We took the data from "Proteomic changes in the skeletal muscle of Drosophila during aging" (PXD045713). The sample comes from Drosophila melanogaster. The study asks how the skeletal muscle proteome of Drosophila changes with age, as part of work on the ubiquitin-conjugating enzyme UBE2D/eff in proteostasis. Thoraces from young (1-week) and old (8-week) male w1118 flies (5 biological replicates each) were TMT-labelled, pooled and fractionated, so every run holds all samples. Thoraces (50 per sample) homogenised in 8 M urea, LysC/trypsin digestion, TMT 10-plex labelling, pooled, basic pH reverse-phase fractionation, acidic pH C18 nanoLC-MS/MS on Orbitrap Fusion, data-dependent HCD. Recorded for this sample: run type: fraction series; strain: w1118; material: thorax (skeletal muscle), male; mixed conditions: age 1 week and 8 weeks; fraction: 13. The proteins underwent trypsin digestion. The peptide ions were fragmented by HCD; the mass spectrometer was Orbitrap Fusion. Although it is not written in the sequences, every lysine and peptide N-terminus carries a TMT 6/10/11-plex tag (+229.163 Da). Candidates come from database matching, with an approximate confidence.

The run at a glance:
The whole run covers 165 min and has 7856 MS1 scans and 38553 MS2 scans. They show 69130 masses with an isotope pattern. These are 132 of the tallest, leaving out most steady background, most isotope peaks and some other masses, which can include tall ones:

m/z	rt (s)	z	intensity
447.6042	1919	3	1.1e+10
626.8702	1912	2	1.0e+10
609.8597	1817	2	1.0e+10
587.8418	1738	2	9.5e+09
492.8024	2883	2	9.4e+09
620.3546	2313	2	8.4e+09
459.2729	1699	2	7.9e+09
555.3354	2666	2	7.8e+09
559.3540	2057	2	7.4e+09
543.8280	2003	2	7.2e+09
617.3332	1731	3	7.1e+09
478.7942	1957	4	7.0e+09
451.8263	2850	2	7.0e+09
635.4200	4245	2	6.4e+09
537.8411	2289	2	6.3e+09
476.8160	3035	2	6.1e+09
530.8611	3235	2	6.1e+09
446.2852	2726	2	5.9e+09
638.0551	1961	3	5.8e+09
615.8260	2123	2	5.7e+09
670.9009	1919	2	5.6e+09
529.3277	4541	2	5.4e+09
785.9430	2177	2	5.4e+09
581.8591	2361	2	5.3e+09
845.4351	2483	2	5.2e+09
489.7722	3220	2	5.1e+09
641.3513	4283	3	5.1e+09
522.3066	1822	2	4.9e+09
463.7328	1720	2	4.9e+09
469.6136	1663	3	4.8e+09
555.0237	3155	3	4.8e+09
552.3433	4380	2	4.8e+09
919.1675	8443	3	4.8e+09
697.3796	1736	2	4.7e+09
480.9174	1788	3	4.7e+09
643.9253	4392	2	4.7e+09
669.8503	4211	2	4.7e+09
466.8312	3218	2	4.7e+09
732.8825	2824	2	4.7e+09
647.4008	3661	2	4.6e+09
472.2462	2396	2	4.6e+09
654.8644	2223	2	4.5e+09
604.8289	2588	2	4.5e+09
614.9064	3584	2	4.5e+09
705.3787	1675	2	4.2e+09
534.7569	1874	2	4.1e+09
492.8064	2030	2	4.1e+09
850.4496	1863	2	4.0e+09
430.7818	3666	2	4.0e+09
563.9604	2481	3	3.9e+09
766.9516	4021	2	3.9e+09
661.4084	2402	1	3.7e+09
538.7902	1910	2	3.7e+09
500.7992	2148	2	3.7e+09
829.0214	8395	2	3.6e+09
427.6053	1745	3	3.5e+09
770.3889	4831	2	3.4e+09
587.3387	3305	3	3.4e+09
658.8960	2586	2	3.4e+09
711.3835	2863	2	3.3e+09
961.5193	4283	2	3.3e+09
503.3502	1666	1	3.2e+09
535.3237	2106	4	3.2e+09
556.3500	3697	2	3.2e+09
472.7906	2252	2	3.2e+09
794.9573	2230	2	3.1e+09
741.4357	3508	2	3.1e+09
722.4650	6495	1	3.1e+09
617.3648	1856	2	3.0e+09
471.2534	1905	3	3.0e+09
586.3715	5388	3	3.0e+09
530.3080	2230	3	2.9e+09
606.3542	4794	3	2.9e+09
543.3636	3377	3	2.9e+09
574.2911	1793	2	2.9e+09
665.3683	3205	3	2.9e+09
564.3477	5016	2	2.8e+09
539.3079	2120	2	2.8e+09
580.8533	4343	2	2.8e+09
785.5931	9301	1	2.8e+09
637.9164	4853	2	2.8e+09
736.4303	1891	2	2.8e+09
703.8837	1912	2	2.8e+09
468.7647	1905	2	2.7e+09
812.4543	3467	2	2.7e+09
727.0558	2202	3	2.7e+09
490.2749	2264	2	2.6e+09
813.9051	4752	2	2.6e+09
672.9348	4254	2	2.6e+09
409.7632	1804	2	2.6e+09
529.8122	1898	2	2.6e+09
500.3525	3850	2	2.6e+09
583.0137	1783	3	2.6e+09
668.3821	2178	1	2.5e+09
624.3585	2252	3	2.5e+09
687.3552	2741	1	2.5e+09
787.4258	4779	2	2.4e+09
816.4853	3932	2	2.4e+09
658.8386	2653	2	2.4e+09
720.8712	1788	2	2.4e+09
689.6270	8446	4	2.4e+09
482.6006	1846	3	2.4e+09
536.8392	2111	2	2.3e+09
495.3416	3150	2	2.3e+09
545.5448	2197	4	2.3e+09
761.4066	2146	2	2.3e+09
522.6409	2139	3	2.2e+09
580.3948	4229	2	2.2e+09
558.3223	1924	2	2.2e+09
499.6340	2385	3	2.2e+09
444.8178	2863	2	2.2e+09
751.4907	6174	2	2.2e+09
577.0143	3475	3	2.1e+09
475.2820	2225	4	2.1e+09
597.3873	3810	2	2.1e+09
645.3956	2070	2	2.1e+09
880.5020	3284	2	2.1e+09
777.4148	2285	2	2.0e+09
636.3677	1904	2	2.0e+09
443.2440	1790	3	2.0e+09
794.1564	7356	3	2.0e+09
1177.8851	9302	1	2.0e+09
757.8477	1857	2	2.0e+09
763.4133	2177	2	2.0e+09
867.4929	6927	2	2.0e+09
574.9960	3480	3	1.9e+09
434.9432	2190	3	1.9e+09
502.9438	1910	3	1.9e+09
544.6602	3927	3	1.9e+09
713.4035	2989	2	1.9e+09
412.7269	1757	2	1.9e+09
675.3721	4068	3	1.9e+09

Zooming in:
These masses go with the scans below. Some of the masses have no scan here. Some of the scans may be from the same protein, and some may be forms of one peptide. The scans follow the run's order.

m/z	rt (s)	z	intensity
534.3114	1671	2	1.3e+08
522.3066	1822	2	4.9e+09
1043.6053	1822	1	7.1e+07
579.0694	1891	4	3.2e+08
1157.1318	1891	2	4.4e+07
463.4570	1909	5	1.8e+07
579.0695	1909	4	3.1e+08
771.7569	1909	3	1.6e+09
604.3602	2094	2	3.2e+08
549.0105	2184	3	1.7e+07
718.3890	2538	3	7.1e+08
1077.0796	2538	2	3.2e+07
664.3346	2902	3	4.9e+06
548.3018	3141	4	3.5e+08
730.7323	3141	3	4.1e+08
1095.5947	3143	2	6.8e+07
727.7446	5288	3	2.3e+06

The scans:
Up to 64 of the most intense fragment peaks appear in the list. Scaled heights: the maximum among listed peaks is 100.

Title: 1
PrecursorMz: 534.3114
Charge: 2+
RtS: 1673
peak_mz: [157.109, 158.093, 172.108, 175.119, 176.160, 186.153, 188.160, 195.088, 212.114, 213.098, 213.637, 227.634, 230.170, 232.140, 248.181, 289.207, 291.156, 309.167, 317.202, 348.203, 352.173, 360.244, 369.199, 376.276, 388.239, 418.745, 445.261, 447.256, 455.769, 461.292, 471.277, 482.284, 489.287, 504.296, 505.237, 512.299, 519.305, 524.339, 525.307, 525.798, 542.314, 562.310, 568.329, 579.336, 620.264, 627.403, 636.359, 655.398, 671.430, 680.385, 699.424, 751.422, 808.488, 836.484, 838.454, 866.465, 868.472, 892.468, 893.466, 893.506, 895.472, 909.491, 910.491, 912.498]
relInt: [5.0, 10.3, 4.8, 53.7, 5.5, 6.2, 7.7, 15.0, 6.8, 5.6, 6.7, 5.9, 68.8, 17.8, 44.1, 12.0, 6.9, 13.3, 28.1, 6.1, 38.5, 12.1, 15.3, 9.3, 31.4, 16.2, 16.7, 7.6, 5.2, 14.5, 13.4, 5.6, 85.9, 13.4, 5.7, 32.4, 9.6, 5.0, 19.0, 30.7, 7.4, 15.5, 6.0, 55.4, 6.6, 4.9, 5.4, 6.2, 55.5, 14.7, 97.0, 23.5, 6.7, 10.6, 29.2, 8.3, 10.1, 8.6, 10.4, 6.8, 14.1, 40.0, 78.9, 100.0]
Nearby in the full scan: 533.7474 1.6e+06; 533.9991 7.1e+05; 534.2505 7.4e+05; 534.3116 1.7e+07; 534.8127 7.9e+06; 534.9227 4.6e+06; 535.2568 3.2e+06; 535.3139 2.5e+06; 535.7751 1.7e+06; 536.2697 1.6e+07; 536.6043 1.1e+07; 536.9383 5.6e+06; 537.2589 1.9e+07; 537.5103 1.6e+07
Peak labels:
175.12	y1
232.14	y2
369.20	y3
482.28	y4
579.34	y5
680.39	y6
751.42	y7
317.20	b1
388.24	b2
489.29	b3
699.42	b5
836.48	b6
418.75	b6²⁺
893.51	b7
447.26	b7²⁺
157.11	y1-H2O
158.09	y1-NH3
352.17	y3-NH3
562.31	y5-NH3
471.28	b3-H2O
568.33	b4-H2O
289.21	a1
360.24	a2
461.29	a3
671.43	a5
808.49	a6
525.31	precursor-H2O²⁺
525.80	precursor-NH3²⁺
195.09	int HG
348.20	int PIH
230.17	cleaved tag
Best hit: SATPIHGR
Match probability: 0.99
From: Stretchin-Mlck, isoform R (Strn-Mlck, A1ZA73)

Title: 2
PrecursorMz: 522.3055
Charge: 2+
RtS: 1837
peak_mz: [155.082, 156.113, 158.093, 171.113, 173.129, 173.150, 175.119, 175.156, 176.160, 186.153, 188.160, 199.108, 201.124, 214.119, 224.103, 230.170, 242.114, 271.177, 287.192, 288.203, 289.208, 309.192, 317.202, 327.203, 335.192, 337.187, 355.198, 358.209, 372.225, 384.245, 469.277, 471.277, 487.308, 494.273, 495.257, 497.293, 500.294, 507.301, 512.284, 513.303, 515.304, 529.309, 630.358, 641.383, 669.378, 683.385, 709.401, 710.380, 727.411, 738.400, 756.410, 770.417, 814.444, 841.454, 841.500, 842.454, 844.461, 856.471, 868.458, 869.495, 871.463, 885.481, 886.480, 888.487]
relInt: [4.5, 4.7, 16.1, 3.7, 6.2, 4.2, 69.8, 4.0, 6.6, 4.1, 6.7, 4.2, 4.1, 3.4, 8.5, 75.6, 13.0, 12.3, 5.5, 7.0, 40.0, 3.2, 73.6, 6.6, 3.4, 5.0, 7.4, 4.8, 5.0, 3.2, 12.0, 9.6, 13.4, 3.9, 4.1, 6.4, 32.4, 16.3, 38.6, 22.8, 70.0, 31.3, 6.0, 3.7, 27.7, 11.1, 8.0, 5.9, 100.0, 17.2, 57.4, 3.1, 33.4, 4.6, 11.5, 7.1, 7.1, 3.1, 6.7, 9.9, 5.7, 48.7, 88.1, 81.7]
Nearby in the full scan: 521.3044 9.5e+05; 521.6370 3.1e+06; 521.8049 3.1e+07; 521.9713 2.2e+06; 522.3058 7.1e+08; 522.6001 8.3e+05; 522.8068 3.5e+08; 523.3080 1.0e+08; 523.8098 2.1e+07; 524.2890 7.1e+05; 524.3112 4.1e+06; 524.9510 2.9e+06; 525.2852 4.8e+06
Peak labels:
175.12	y1
288.20	y2
529.31	y5
630.36	y6
727.41	y7
317.20	b1
515.30	b3
669.38	b5
756.41	b6
869.50	b7
158.09	y1-NH3
271.18	y2-NH3
358.21	y3-NH3
512.28	y5-NH3
709.40	y7-H2O
710.38	y7-NH3
497.29	b3-H2O
738.40	b6-H2O
289.21	a1
487.31	a3
641.38	a5
841.50	a7
513.30	precursor-H2O²⁺
155.08	int PG
171.11	int PT-CO
173.13	int SL-CO
199.11	int PT
201.12	int SL
224.10	int PGS-H2O
242.11	int PGS
355.20	int PGSL
230.17	cleaved tag
Best hit: SPTPGSLR
Match probability: 0.99
From: Stretchin-Mlck, isoform R (Strn-Mlck, A1ZA73)

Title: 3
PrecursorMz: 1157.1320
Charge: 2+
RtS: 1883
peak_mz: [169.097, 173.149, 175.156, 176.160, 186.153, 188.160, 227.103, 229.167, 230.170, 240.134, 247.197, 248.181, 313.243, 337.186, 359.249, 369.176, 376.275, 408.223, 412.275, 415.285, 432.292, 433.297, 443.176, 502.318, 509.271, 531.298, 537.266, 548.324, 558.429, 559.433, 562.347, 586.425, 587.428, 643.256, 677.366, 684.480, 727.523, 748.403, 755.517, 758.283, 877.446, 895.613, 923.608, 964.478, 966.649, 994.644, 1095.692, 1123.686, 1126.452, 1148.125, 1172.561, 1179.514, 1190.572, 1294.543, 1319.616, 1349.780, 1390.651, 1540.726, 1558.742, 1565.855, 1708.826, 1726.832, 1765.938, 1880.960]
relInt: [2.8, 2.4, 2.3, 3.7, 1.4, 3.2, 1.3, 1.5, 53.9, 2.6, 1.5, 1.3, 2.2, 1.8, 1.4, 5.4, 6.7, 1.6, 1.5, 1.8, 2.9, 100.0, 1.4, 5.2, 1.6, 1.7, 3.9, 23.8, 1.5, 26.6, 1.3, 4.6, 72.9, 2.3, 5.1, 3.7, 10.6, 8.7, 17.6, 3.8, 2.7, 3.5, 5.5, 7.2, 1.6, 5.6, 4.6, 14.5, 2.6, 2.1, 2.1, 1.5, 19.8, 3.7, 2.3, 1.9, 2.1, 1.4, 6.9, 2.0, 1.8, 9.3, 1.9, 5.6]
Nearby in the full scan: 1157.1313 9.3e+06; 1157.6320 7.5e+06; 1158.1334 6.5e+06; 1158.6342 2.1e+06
Peak labels:
376.28	y1
433.30	y2
548.32	y3
677.37	y4
748.40	y5
877.45	y6
964.48	y7
1190.57	y9
1319.62	y10
1390.65	y11
1558.74	y13
1726.83	y15
587.43	b1
684.48	b2
755.52	b3
923.61	b5
994.64	b6
1123.69	b7
1349.78	b9
1565.86	b11
1765.94	b13
1880.96	b14
359.25	y1-NH3
415.29	y2-H2O
531.30	y3-NH3
1172.56	y9-H2O
1540.73	y13-H2O
1708.83	y15-H2O
559.43	a1
727.52	a3
895.61	a5
966.65	a6
1095.69	a7
1148.13	precursor-H2O²⁺
169.10	int PA
227.10	int EP
240.13	int APA
337.19	int PAPA
369.18	int PAAE
408.22	int PAPAA
443.18	int EPES
537.27	int PAPAAE
643.26	int PESEAE
230.17	cleaved tag
Best hit: KPAPAAEPESEAEDGK
Match probability: 0.99
From: Stretchin-Mlck, isoform R (Strn-Mlck, A1ZA73)

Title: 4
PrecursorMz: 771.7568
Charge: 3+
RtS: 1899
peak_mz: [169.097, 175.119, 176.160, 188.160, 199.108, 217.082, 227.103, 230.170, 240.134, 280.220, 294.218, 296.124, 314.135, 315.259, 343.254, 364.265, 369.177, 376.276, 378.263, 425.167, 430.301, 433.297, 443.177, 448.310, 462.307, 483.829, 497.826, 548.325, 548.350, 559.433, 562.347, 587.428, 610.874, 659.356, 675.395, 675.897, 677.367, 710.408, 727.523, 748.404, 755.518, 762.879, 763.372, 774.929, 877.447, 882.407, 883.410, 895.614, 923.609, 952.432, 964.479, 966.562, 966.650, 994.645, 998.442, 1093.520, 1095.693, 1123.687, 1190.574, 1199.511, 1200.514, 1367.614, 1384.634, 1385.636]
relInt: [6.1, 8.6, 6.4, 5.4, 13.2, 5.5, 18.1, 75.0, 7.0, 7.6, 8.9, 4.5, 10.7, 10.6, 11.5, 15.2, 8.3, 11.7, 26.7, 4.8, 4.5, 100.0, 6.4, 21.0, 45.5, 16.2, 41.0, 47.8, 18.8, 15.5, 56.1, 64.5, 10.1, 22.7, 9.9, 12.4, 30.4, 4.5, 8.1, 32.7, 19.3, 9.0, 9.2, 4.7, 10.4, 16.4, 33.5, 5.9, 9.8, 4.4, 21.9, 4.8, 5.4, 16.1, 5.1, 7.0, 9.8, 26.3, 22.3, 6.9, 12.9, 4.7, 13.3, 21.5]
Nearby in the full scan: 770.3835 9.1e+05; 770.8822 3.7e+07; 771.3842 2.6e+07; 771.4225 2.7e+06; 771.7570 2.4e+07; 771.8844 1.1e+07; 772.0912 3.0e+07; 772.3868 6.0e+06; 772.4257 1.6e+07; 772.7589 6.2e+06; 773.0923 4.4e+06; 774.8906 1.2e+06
The same neutral mass as scan 3, at another charge and at about the same time. Recurring here: scan 3's y1, y2, y3, y4, y5, y6, y7 and y9.
Peak labels:
376.28	y1
433.30	y2
548.33	y3
677.37	y4
748.40	y5
877.45	y6
964.48	y7
1093.52	y8
1190.57	y9
587.43	b1
294.22	b1²⁺
755.52	b3
378.26	b3²⁺
923.61	b5
462.31	b5²⁺
994.65	b6
497.83	b6²⁺
1123.69	b7
562.35	b7²⁺
610.87	b8²⁺
675.40	b9²⁺
659.36	y4-H2O
559.43	a1
727.52	a3
895.61	a5
966.65	a6
1095.69	a7
169.10	int PA
199.11	int EP-CO
217.08	int ES
227.10	int EP
240.13	int APA
296.12	int PES-H2O
314.14	int PES
369.18	int PAAE
443.18	int EPES
230.17	cleaved tag
675.90	b9²⁺ iso1
Best hit: KPAPAAEPESEAEDGK
Match probability: 0.99
From: Stretchin-Mlck, isoform R (Strn-Mlck, A1ZA73)

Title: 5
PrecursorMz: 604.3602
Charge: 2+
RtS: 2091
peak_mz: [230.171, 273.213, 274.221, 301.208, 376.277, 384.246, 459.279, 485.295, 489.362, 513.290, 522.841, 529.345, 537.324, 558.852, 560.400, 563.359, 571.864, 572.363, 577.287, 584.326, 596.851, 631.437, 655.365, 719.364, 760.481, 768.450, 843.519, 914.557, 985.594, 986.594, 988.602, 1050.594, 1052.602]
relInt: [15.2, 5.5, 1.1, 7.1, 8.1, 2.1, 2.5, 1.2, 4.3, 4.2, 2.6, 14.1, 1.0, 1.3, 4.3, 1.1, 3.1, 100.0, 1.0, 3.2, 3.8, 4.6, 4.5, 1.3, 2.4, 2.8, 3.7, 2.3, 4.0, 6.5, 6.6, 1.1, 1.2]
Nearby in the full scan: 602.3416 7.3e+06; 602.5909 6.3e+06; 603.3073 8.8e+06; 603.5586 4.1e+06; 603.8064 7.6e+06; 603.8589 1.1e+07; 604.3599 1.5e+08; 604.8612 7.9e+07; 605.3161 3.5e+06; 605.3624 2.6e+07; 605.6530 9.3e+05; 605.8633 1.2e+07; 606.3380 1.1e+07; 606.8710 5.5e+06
Peak labels:
376.28	y1
489.36	y2
560.40	y3
631.44	y4
760.48	y5
301.21	b1
577.29	b3
719.36	b5
843.52	y6-CH4SO
384.25	b2-CH4SO
513.29	b3-CH4SO
584.33	b4-CH4SO
655.37	b5-CH4SO
768.45	b6-CH4SO
273.21	a1
572.36	precursor-CH4SO²⁺
230.17	cleaved tag
Best hit: AM[Oxidation]EAALK
Match probability: 0.99
From: Stretchin-Mlck, isoform R (Strn-Mlck, A1ZA73)

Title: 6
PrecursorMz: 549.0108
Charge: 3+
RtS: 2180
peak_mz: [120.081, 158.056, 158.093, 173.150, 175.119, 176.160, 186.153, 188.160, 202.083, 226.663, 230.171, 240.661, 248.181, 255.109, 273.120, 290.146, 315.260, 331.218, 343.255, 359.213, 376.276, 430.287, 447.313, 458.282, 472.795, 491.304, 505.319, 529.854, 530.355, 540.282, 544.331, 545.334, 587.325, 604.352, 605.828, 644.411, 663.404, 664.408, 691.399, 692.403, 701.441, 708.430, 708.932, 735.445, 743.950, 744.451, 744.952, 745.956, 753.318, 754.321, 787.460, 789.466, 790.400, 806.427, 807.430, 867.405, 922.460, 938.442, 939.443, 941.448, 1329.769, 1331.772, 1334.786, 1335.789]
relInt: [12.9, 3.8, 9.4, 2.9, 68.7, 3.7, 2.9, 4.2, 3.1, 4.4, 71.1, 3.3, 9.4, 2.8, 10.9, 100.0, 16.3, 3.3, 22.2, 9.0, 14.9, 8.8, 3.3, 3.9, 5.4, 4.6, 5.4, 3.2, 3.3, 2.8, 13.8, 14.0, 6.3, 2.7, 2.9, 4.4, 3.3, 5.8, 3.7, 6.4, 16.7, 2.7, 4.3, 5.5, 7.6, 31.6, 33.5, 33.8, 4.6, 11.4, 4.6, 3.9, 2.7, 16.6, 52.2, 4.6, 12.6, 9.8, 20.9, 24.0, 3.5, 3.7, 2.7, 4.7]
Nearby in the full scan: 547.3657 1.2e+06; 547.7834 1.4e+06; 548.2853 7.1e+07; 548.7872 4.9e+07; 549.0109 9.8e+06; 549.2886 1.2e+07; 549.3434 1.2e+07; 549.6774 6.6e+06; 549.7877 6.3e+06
Peak labels:
376.28	y1
505.32	y2
701.44	y4
529.85	y5²⁺
359.21	b1
458.28	b2
587.33	b3
472.80	b4²⁺
331.22	a1
430.29	a2
230.17	cleaved tag
530.36	y5²⁺ iso1
Best hit: EVEKPVEK
Match probability: 0.90
From: Stretchin-Mlck, isoform R (Strn-Mlck, A1ZA73)
Likely also present: ISNFDDR (2+, m/z 548.28): y1 175.12, y2 290.15, b3 544.33, b4 691.40, y6 753.32, b5 806.43

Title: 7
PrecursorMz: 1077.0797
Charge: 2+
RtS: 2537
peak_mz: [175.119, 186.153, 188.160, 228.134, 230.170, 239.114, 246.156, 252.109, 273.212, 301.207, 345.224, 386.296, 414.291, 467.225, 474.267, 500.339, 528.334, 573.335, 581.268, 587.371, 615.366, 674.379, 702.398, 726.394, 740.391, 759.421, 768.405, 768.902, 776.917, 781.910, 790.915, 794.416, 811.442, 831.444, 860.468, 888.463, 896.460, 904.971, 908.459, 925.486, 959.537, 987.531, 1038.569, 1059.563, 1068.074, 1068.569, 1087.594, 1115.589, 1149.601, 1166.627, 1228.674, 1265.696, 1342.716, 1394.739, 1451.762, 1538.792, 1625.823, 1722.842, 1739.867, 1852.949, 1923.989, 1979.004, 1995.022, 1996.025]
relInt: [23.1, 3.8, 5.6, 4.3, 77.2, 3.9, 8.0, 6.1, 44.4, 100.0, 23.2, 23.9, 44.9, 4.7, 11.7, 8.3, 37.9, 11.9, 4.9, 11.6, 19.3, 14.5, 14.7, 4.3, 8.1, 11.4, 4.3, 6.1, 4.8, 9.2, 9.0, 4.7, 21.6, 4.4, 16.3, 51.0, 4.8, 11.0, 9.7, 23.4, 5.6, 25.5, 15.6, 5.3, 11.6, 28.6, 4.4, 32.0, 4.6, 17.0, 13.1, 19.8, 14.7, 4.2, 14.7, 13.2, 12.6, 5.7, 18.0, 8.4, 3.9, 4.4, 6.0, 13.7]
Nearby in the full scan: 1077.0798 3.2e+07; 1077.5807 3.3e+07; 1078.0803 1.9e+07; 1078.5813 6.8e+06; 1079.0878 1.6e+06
Peak labels:
175.12	y1
246.16	y2
345.22	y3
474.27	y4
573.34	y5
674.38	y6
811.44	y7
925.49	y8
1038.57	y9
1166.63	y10
1265.70	y11
1394.74	y12
1451.76	y13
1538.79	y14
1625.82	y15
1739.87	y16
1852.95	y17
301.21	b1
414.29	b2
528.33	b3
615.37	b4
702.40	b5
759.42	b6
888.46	b7
987.53	b8
1115.59	b9
1228.67	b10
1342.72	b11
740.39	b12²⁺
790.92	b13²⁺
904.97	b15²⁺
794.42	y7-NH3
908.46	y8-NH3
1149.60	y10-NH3
1722.84	y16-NH3
781.91	b13-H2O²⁺
831.44	b14-H2O²⁺
896.46	b15-NH3²⁺
273.21	a1
386.30	a2
500.34	a3
587.37	a4
860.47	a7
959.54	a8
1087.59	a9
1068.07	precursor-H2O²⁺
1068.57	precursor-NH3²⁺
228.13	int IN
239.11	int HT
252.11	int NH
467.23	int HTVE
230.17	cleaved tag
Best hit: AINSSGEVQINHTVEVAR
Match probability: 0.99
From: Stretchin-Mlck, isoform R (Strn-Mlck, A1ZA73)

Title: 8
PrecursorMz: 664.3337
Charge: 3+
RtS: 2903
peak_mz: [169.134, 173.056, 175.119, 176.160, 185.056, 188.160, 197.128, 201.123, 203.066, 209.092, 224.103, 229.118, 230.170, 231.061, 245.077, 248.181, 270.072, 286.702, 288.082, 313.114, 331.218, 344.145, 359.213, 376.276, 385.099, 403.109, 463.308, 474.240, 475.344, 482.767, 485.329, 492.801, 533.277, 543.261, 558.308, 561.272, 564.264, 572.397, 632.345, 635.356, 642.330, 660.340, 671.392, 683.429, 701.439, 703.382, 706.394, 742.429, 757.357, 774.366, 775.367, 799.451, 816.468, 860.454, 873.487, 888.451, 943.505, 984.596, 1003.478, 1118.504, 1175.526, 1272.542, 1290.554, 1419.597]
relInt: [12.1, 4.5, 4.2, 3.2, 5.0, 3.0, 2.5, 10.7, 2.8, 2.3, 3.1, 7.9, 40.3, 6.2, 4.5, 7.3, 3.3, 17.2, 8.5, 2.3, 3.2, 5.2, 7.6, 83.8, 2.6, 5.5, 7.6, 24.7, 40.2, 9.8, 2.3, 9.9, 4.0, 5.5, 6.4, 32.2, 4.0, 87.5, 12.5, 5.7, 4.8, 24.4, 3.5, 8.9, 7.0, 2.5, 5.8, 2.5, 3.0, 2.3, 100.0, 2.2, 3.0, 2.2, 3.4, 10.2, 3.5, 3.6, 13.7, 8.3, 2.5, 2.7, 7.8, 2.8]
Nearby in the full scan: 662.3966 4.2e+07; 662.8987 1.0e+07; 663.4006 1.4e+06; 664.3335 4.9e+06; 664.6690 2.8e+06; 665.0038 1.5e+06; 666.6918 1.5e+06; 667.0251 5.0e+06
Peak labels:
376.28	y1
475.34	y2
572.40	y3
286.70	y3²⁺
701.44	y4
816.47	y5
873.49	y6
359.21	b1
474.24	b2
561.27	b3
660.34	b4
775.37	b5
888.45	b6
1003.48	b7
1118.50	b8
1175.53	b9
1290.55	b10
1419.60	b11
683.43	y4-H2O
543.26	b3-H2O
642.33	b4-H2O
757.36	b5-H2O
1272.54	b10-H2O
331.22	a1
533.28	a3
632.35	a4
860.45	a6
169.13	int PV-CO
173.06	int DG
185.06	int DS-H2O
197.13	int PV
201.12	int DL-CO
203.07	int DS
229.12	int DL
231.06	int DD
245.08	int DE
288.08	int DDG
344.15	int DLD
403.11	int DDGD
230.17	cleaved tag
Best hit: EDSVDLDDGDEPVK
Match probability: 0.99
From: Stretchin-Mlck, isoform R (Strn-Mlck, A1ZA73)

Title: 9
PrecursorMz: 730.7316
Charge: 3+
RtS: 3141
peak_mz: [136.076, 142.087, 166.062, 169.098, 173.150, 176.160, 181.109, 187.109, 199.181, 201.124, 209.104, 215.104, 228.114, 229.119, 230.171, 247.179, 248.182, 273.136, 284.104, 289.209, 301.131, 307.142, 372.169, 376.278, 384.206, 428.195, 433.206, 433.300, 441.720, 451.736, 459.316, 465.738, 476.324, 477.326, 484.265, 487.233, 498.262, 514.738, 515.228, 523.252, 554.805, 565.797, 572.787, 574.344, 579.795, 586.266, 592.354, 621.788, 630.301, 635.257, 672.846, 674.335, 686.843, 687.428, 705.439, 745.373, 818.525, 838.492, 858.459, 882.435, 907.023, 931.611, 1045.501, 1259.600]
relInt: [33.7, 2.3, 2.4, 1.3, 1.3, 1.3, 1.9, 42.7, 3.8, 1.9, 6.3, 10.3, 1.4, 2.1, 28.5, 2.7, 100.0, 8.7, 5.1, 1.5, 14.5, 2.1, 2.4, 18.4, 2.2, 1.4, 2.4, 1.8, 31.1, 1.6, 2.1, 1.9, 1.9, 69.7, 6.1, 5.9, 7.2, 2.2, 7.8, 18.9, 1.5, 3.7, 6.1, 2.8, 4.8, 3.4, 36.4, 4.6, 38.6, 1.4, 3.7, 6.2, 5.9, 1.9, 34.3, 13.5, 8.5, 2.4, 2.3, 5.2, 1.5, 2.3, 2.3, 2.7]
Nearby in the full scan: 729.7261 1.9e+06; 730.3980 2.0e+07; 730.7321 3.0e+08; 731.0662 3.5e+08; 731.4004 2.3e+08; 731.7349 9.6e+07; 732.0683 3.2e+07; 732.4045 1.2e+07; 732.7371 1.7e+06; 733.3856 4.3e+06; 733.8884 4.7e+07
Peak labels:
376.28	y1
477.33	y2
592.35	y3
705.44	y4
818.53	y5
931.61	y6
451.74	b6²⁺
572.79	b8²⁺
1259.60	b9
630.30	b9²⁺
686.84	b10²⁺
459.32	y2-H2O
574.34	y3-H2O
687.43	y4-H2O
621.79	b9-NH3²⁺
181.11	int HA-CO
201.12	int DL-CO
209.10	int HA
229.12	int DL
273.14	int YH-CO
301.13	int YH
372.17	int YHA
136.08	imm Y
230.17	cleaved tag
Best hit: DVYHASQNDLILDTK
Match probability: 0.99
From: Stretchin-Mlck, isoform R (Strn-Mlck, A1ZA73)

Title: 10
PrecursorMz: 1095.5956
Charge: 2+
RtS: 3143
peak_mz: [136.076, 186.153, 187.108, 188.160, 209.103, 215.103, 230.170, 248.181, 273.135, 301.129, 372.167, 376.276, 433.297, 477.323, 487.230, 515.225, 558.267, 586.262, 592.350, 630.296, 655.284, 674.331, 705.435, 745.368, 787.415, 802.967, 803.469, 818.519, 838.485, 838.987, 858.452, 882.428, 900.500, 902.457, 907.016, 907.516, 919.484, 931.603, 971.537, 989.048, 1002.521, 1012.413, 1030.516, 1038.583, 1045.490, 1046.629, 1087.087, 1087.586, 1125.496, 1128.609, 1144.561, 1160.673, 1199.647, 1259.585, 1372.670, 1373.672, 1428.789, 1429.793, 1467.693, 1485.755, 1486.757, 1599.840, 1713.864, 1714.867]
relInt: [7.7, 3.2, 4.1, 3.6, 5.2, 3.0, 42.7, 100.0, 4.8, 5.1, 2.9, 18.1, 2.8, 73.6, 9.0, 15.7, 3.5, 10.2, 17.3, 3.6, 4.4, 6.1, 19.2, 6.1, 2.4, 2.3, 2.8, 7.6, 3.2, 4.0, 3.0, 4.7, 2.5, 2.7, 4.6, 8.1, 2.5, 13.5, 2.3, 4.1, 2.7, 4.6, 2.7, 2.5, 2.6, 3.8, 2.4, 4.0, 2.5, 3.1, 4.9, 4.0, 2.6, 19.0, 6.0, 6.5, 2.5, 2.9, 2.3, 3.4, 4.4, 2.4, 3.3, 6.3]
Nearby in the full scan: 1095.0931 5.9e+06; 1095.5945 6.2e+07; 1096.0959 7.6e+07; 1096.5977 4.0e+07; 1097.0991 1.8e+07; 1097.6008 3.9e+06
The same neutral mass as scan 9, in a different charge state and at about the same time. Recurring here: that scan's b9, b9²⁺, y1, y2, y3, y4, y5 and y6.
Peak labels:
376.28	y1
477.32	y2
592.35	y3
705.44	y4
818.52	y5
931.60	y6
1046.63	y7
1160.67	y8
902.46	b6
1030.52	b7
1144.56	b8
1259.59	b9
630.30	b9²⁺
1372.67	b10
1485.76	b11
1713.86	b13
1428.79	y11-H2O
1002.52	a7
1087.09	precursor-NH3²⁺
209.10	int HA
273.14	int YH-CO
301.13	int YH
372.17	int YHA
136.08	imm Y
230.17	cleaved tag
1087.59	precursor-NH3²⁺ iso1
1373.67	b10 iso1
1429.79	y11-H2O iso1
1486.76	b11 iso1
1714.87	b13 iso1
Best hit: DVYHASQNDLILDTK
Match probability: 0.99
From: Stretchin-Mlck, isoform R (Strn-Mlck, A1ZA73)

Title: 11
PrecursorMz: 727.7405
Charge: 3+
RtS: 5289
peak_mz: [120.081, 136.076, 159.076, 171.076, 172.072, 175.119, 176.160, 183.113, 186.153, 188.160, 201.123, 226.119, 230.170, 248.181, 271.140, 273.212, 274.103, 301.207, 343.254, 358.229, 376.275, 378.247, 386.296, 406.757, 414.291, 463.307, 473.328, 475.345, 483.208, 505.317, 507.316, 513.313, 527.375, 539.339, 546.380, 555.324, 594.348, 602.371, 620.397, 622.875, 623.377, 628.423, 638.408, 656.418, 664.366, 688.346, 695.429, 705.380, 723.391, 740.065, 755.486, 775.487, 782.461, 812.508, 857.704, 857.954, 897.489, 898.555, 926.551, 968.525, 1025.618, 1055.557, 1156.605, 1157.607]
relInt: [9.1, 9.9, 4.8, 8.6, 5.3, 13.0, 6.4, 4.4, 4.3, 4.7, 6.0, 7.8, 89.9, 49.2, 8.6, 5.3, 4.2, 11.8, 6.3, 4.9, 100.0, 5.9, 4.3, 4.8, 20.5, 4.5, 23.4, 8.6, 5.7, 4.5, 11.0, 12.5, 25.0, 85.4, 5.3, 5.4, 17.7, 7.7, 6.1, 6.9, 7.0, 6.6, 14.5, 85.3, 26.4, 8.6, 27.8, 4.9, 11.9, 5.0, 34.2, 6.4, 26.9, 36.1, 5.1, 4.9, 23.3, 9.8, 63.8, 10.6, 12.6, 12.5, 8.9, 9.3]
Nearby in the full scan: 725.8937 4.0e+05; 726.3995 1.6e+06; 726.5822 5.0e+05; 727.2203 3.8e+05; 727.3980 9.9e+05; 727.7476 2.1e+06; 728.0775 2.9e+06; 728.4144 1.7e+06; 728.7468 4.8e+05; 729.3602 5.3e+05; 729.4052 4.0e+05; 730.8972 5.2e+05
Peak labels:
376.28	y1
539.34	y2
638.41	y3
695.43	y4
782.46	y5
897.49	y6
968.53	y7
1055.56	y8
1156.61	y9
301.21	b1
414.29	b2
527.38	b3
656.42	b4
755.49	b5
812.51	b6
926.55	b7
1025.62	b8
620.40	y3-H2O
273.21	a1
386.30	a2
628.42	a4
898.56	a7
159.08	int SA
172.07	int GN
183.11	int VT-H2O
201.12	int VT
271.14	int VGN
274.10	int SAD
136.08	imm Y
230.17	cleaved tag
1157.61	y9 iso1
Best hit: AILEVGNVTSADSGVYK
Match probability: 0.90
From: Stretchin-Mlck, isoform R (Strn-Mlck, A1ZA73)

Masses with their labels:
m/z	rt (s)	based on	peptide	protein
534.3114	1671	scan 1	SATPIHGR	Strn-Mlck
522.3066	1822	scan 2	SPTPGSLR	Strn-Mlck
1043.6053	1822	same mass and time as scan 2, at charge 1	SPTPGSLR	Strn-Mlck
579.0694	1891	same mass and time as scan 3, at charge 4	KPAPAAEPESEAEDGK	Strn-Mlck
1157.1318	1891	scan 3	KPAPAAEPESEAEDGK	Strn-Mlck
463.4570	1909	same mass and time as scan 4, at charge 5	KPAPAAEPESEAEDGK	Strn-Mlck
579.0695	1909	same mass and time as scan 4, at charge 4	KPAPAAEPESEAEDGK	Strn-Mlck
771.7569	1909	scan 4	KPAPAAEPESEAEDGK	Strn-Mlck
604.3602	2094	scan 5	AM[Oxidation]EAALK	Strn-Mlck
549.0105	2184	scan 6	EVEKPVEK	Strn-Mlck
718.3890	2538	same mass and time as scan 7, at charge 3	AINSSGEVQINHTVEVAR	Strn-Mlck
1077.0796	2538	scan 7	AINSSGEVQINHTVEVAR	Strn-Mlck
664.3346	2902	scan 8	EDSVDLDDGDEPVK	Strn-Mlck
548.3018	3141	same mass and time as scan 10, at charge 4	DVYHASQNDLILDTK	Strn-Mlck
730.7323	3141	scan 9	DVYHASQNDLILDTK	Strn-Mlck
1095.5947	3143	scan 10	DVYHASQNDLILDTK	Strn-Mlck
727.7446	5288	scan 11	AILEVGNVTSADSGVYK	Strn-Mlck

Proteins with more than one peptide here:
- Scans 1, 2, 3, 4, 5, 6, 7, 8, 9, 10 and 11: 9 peptides of Stretchin-Mlck, isoform R (Strn-Mlck, A1ZA73). These scans cover residues 38-45, 48-55, 211-224, 629-646, 673-679, 769-785, 823-837 and 1184-1207 of its 1918 residues.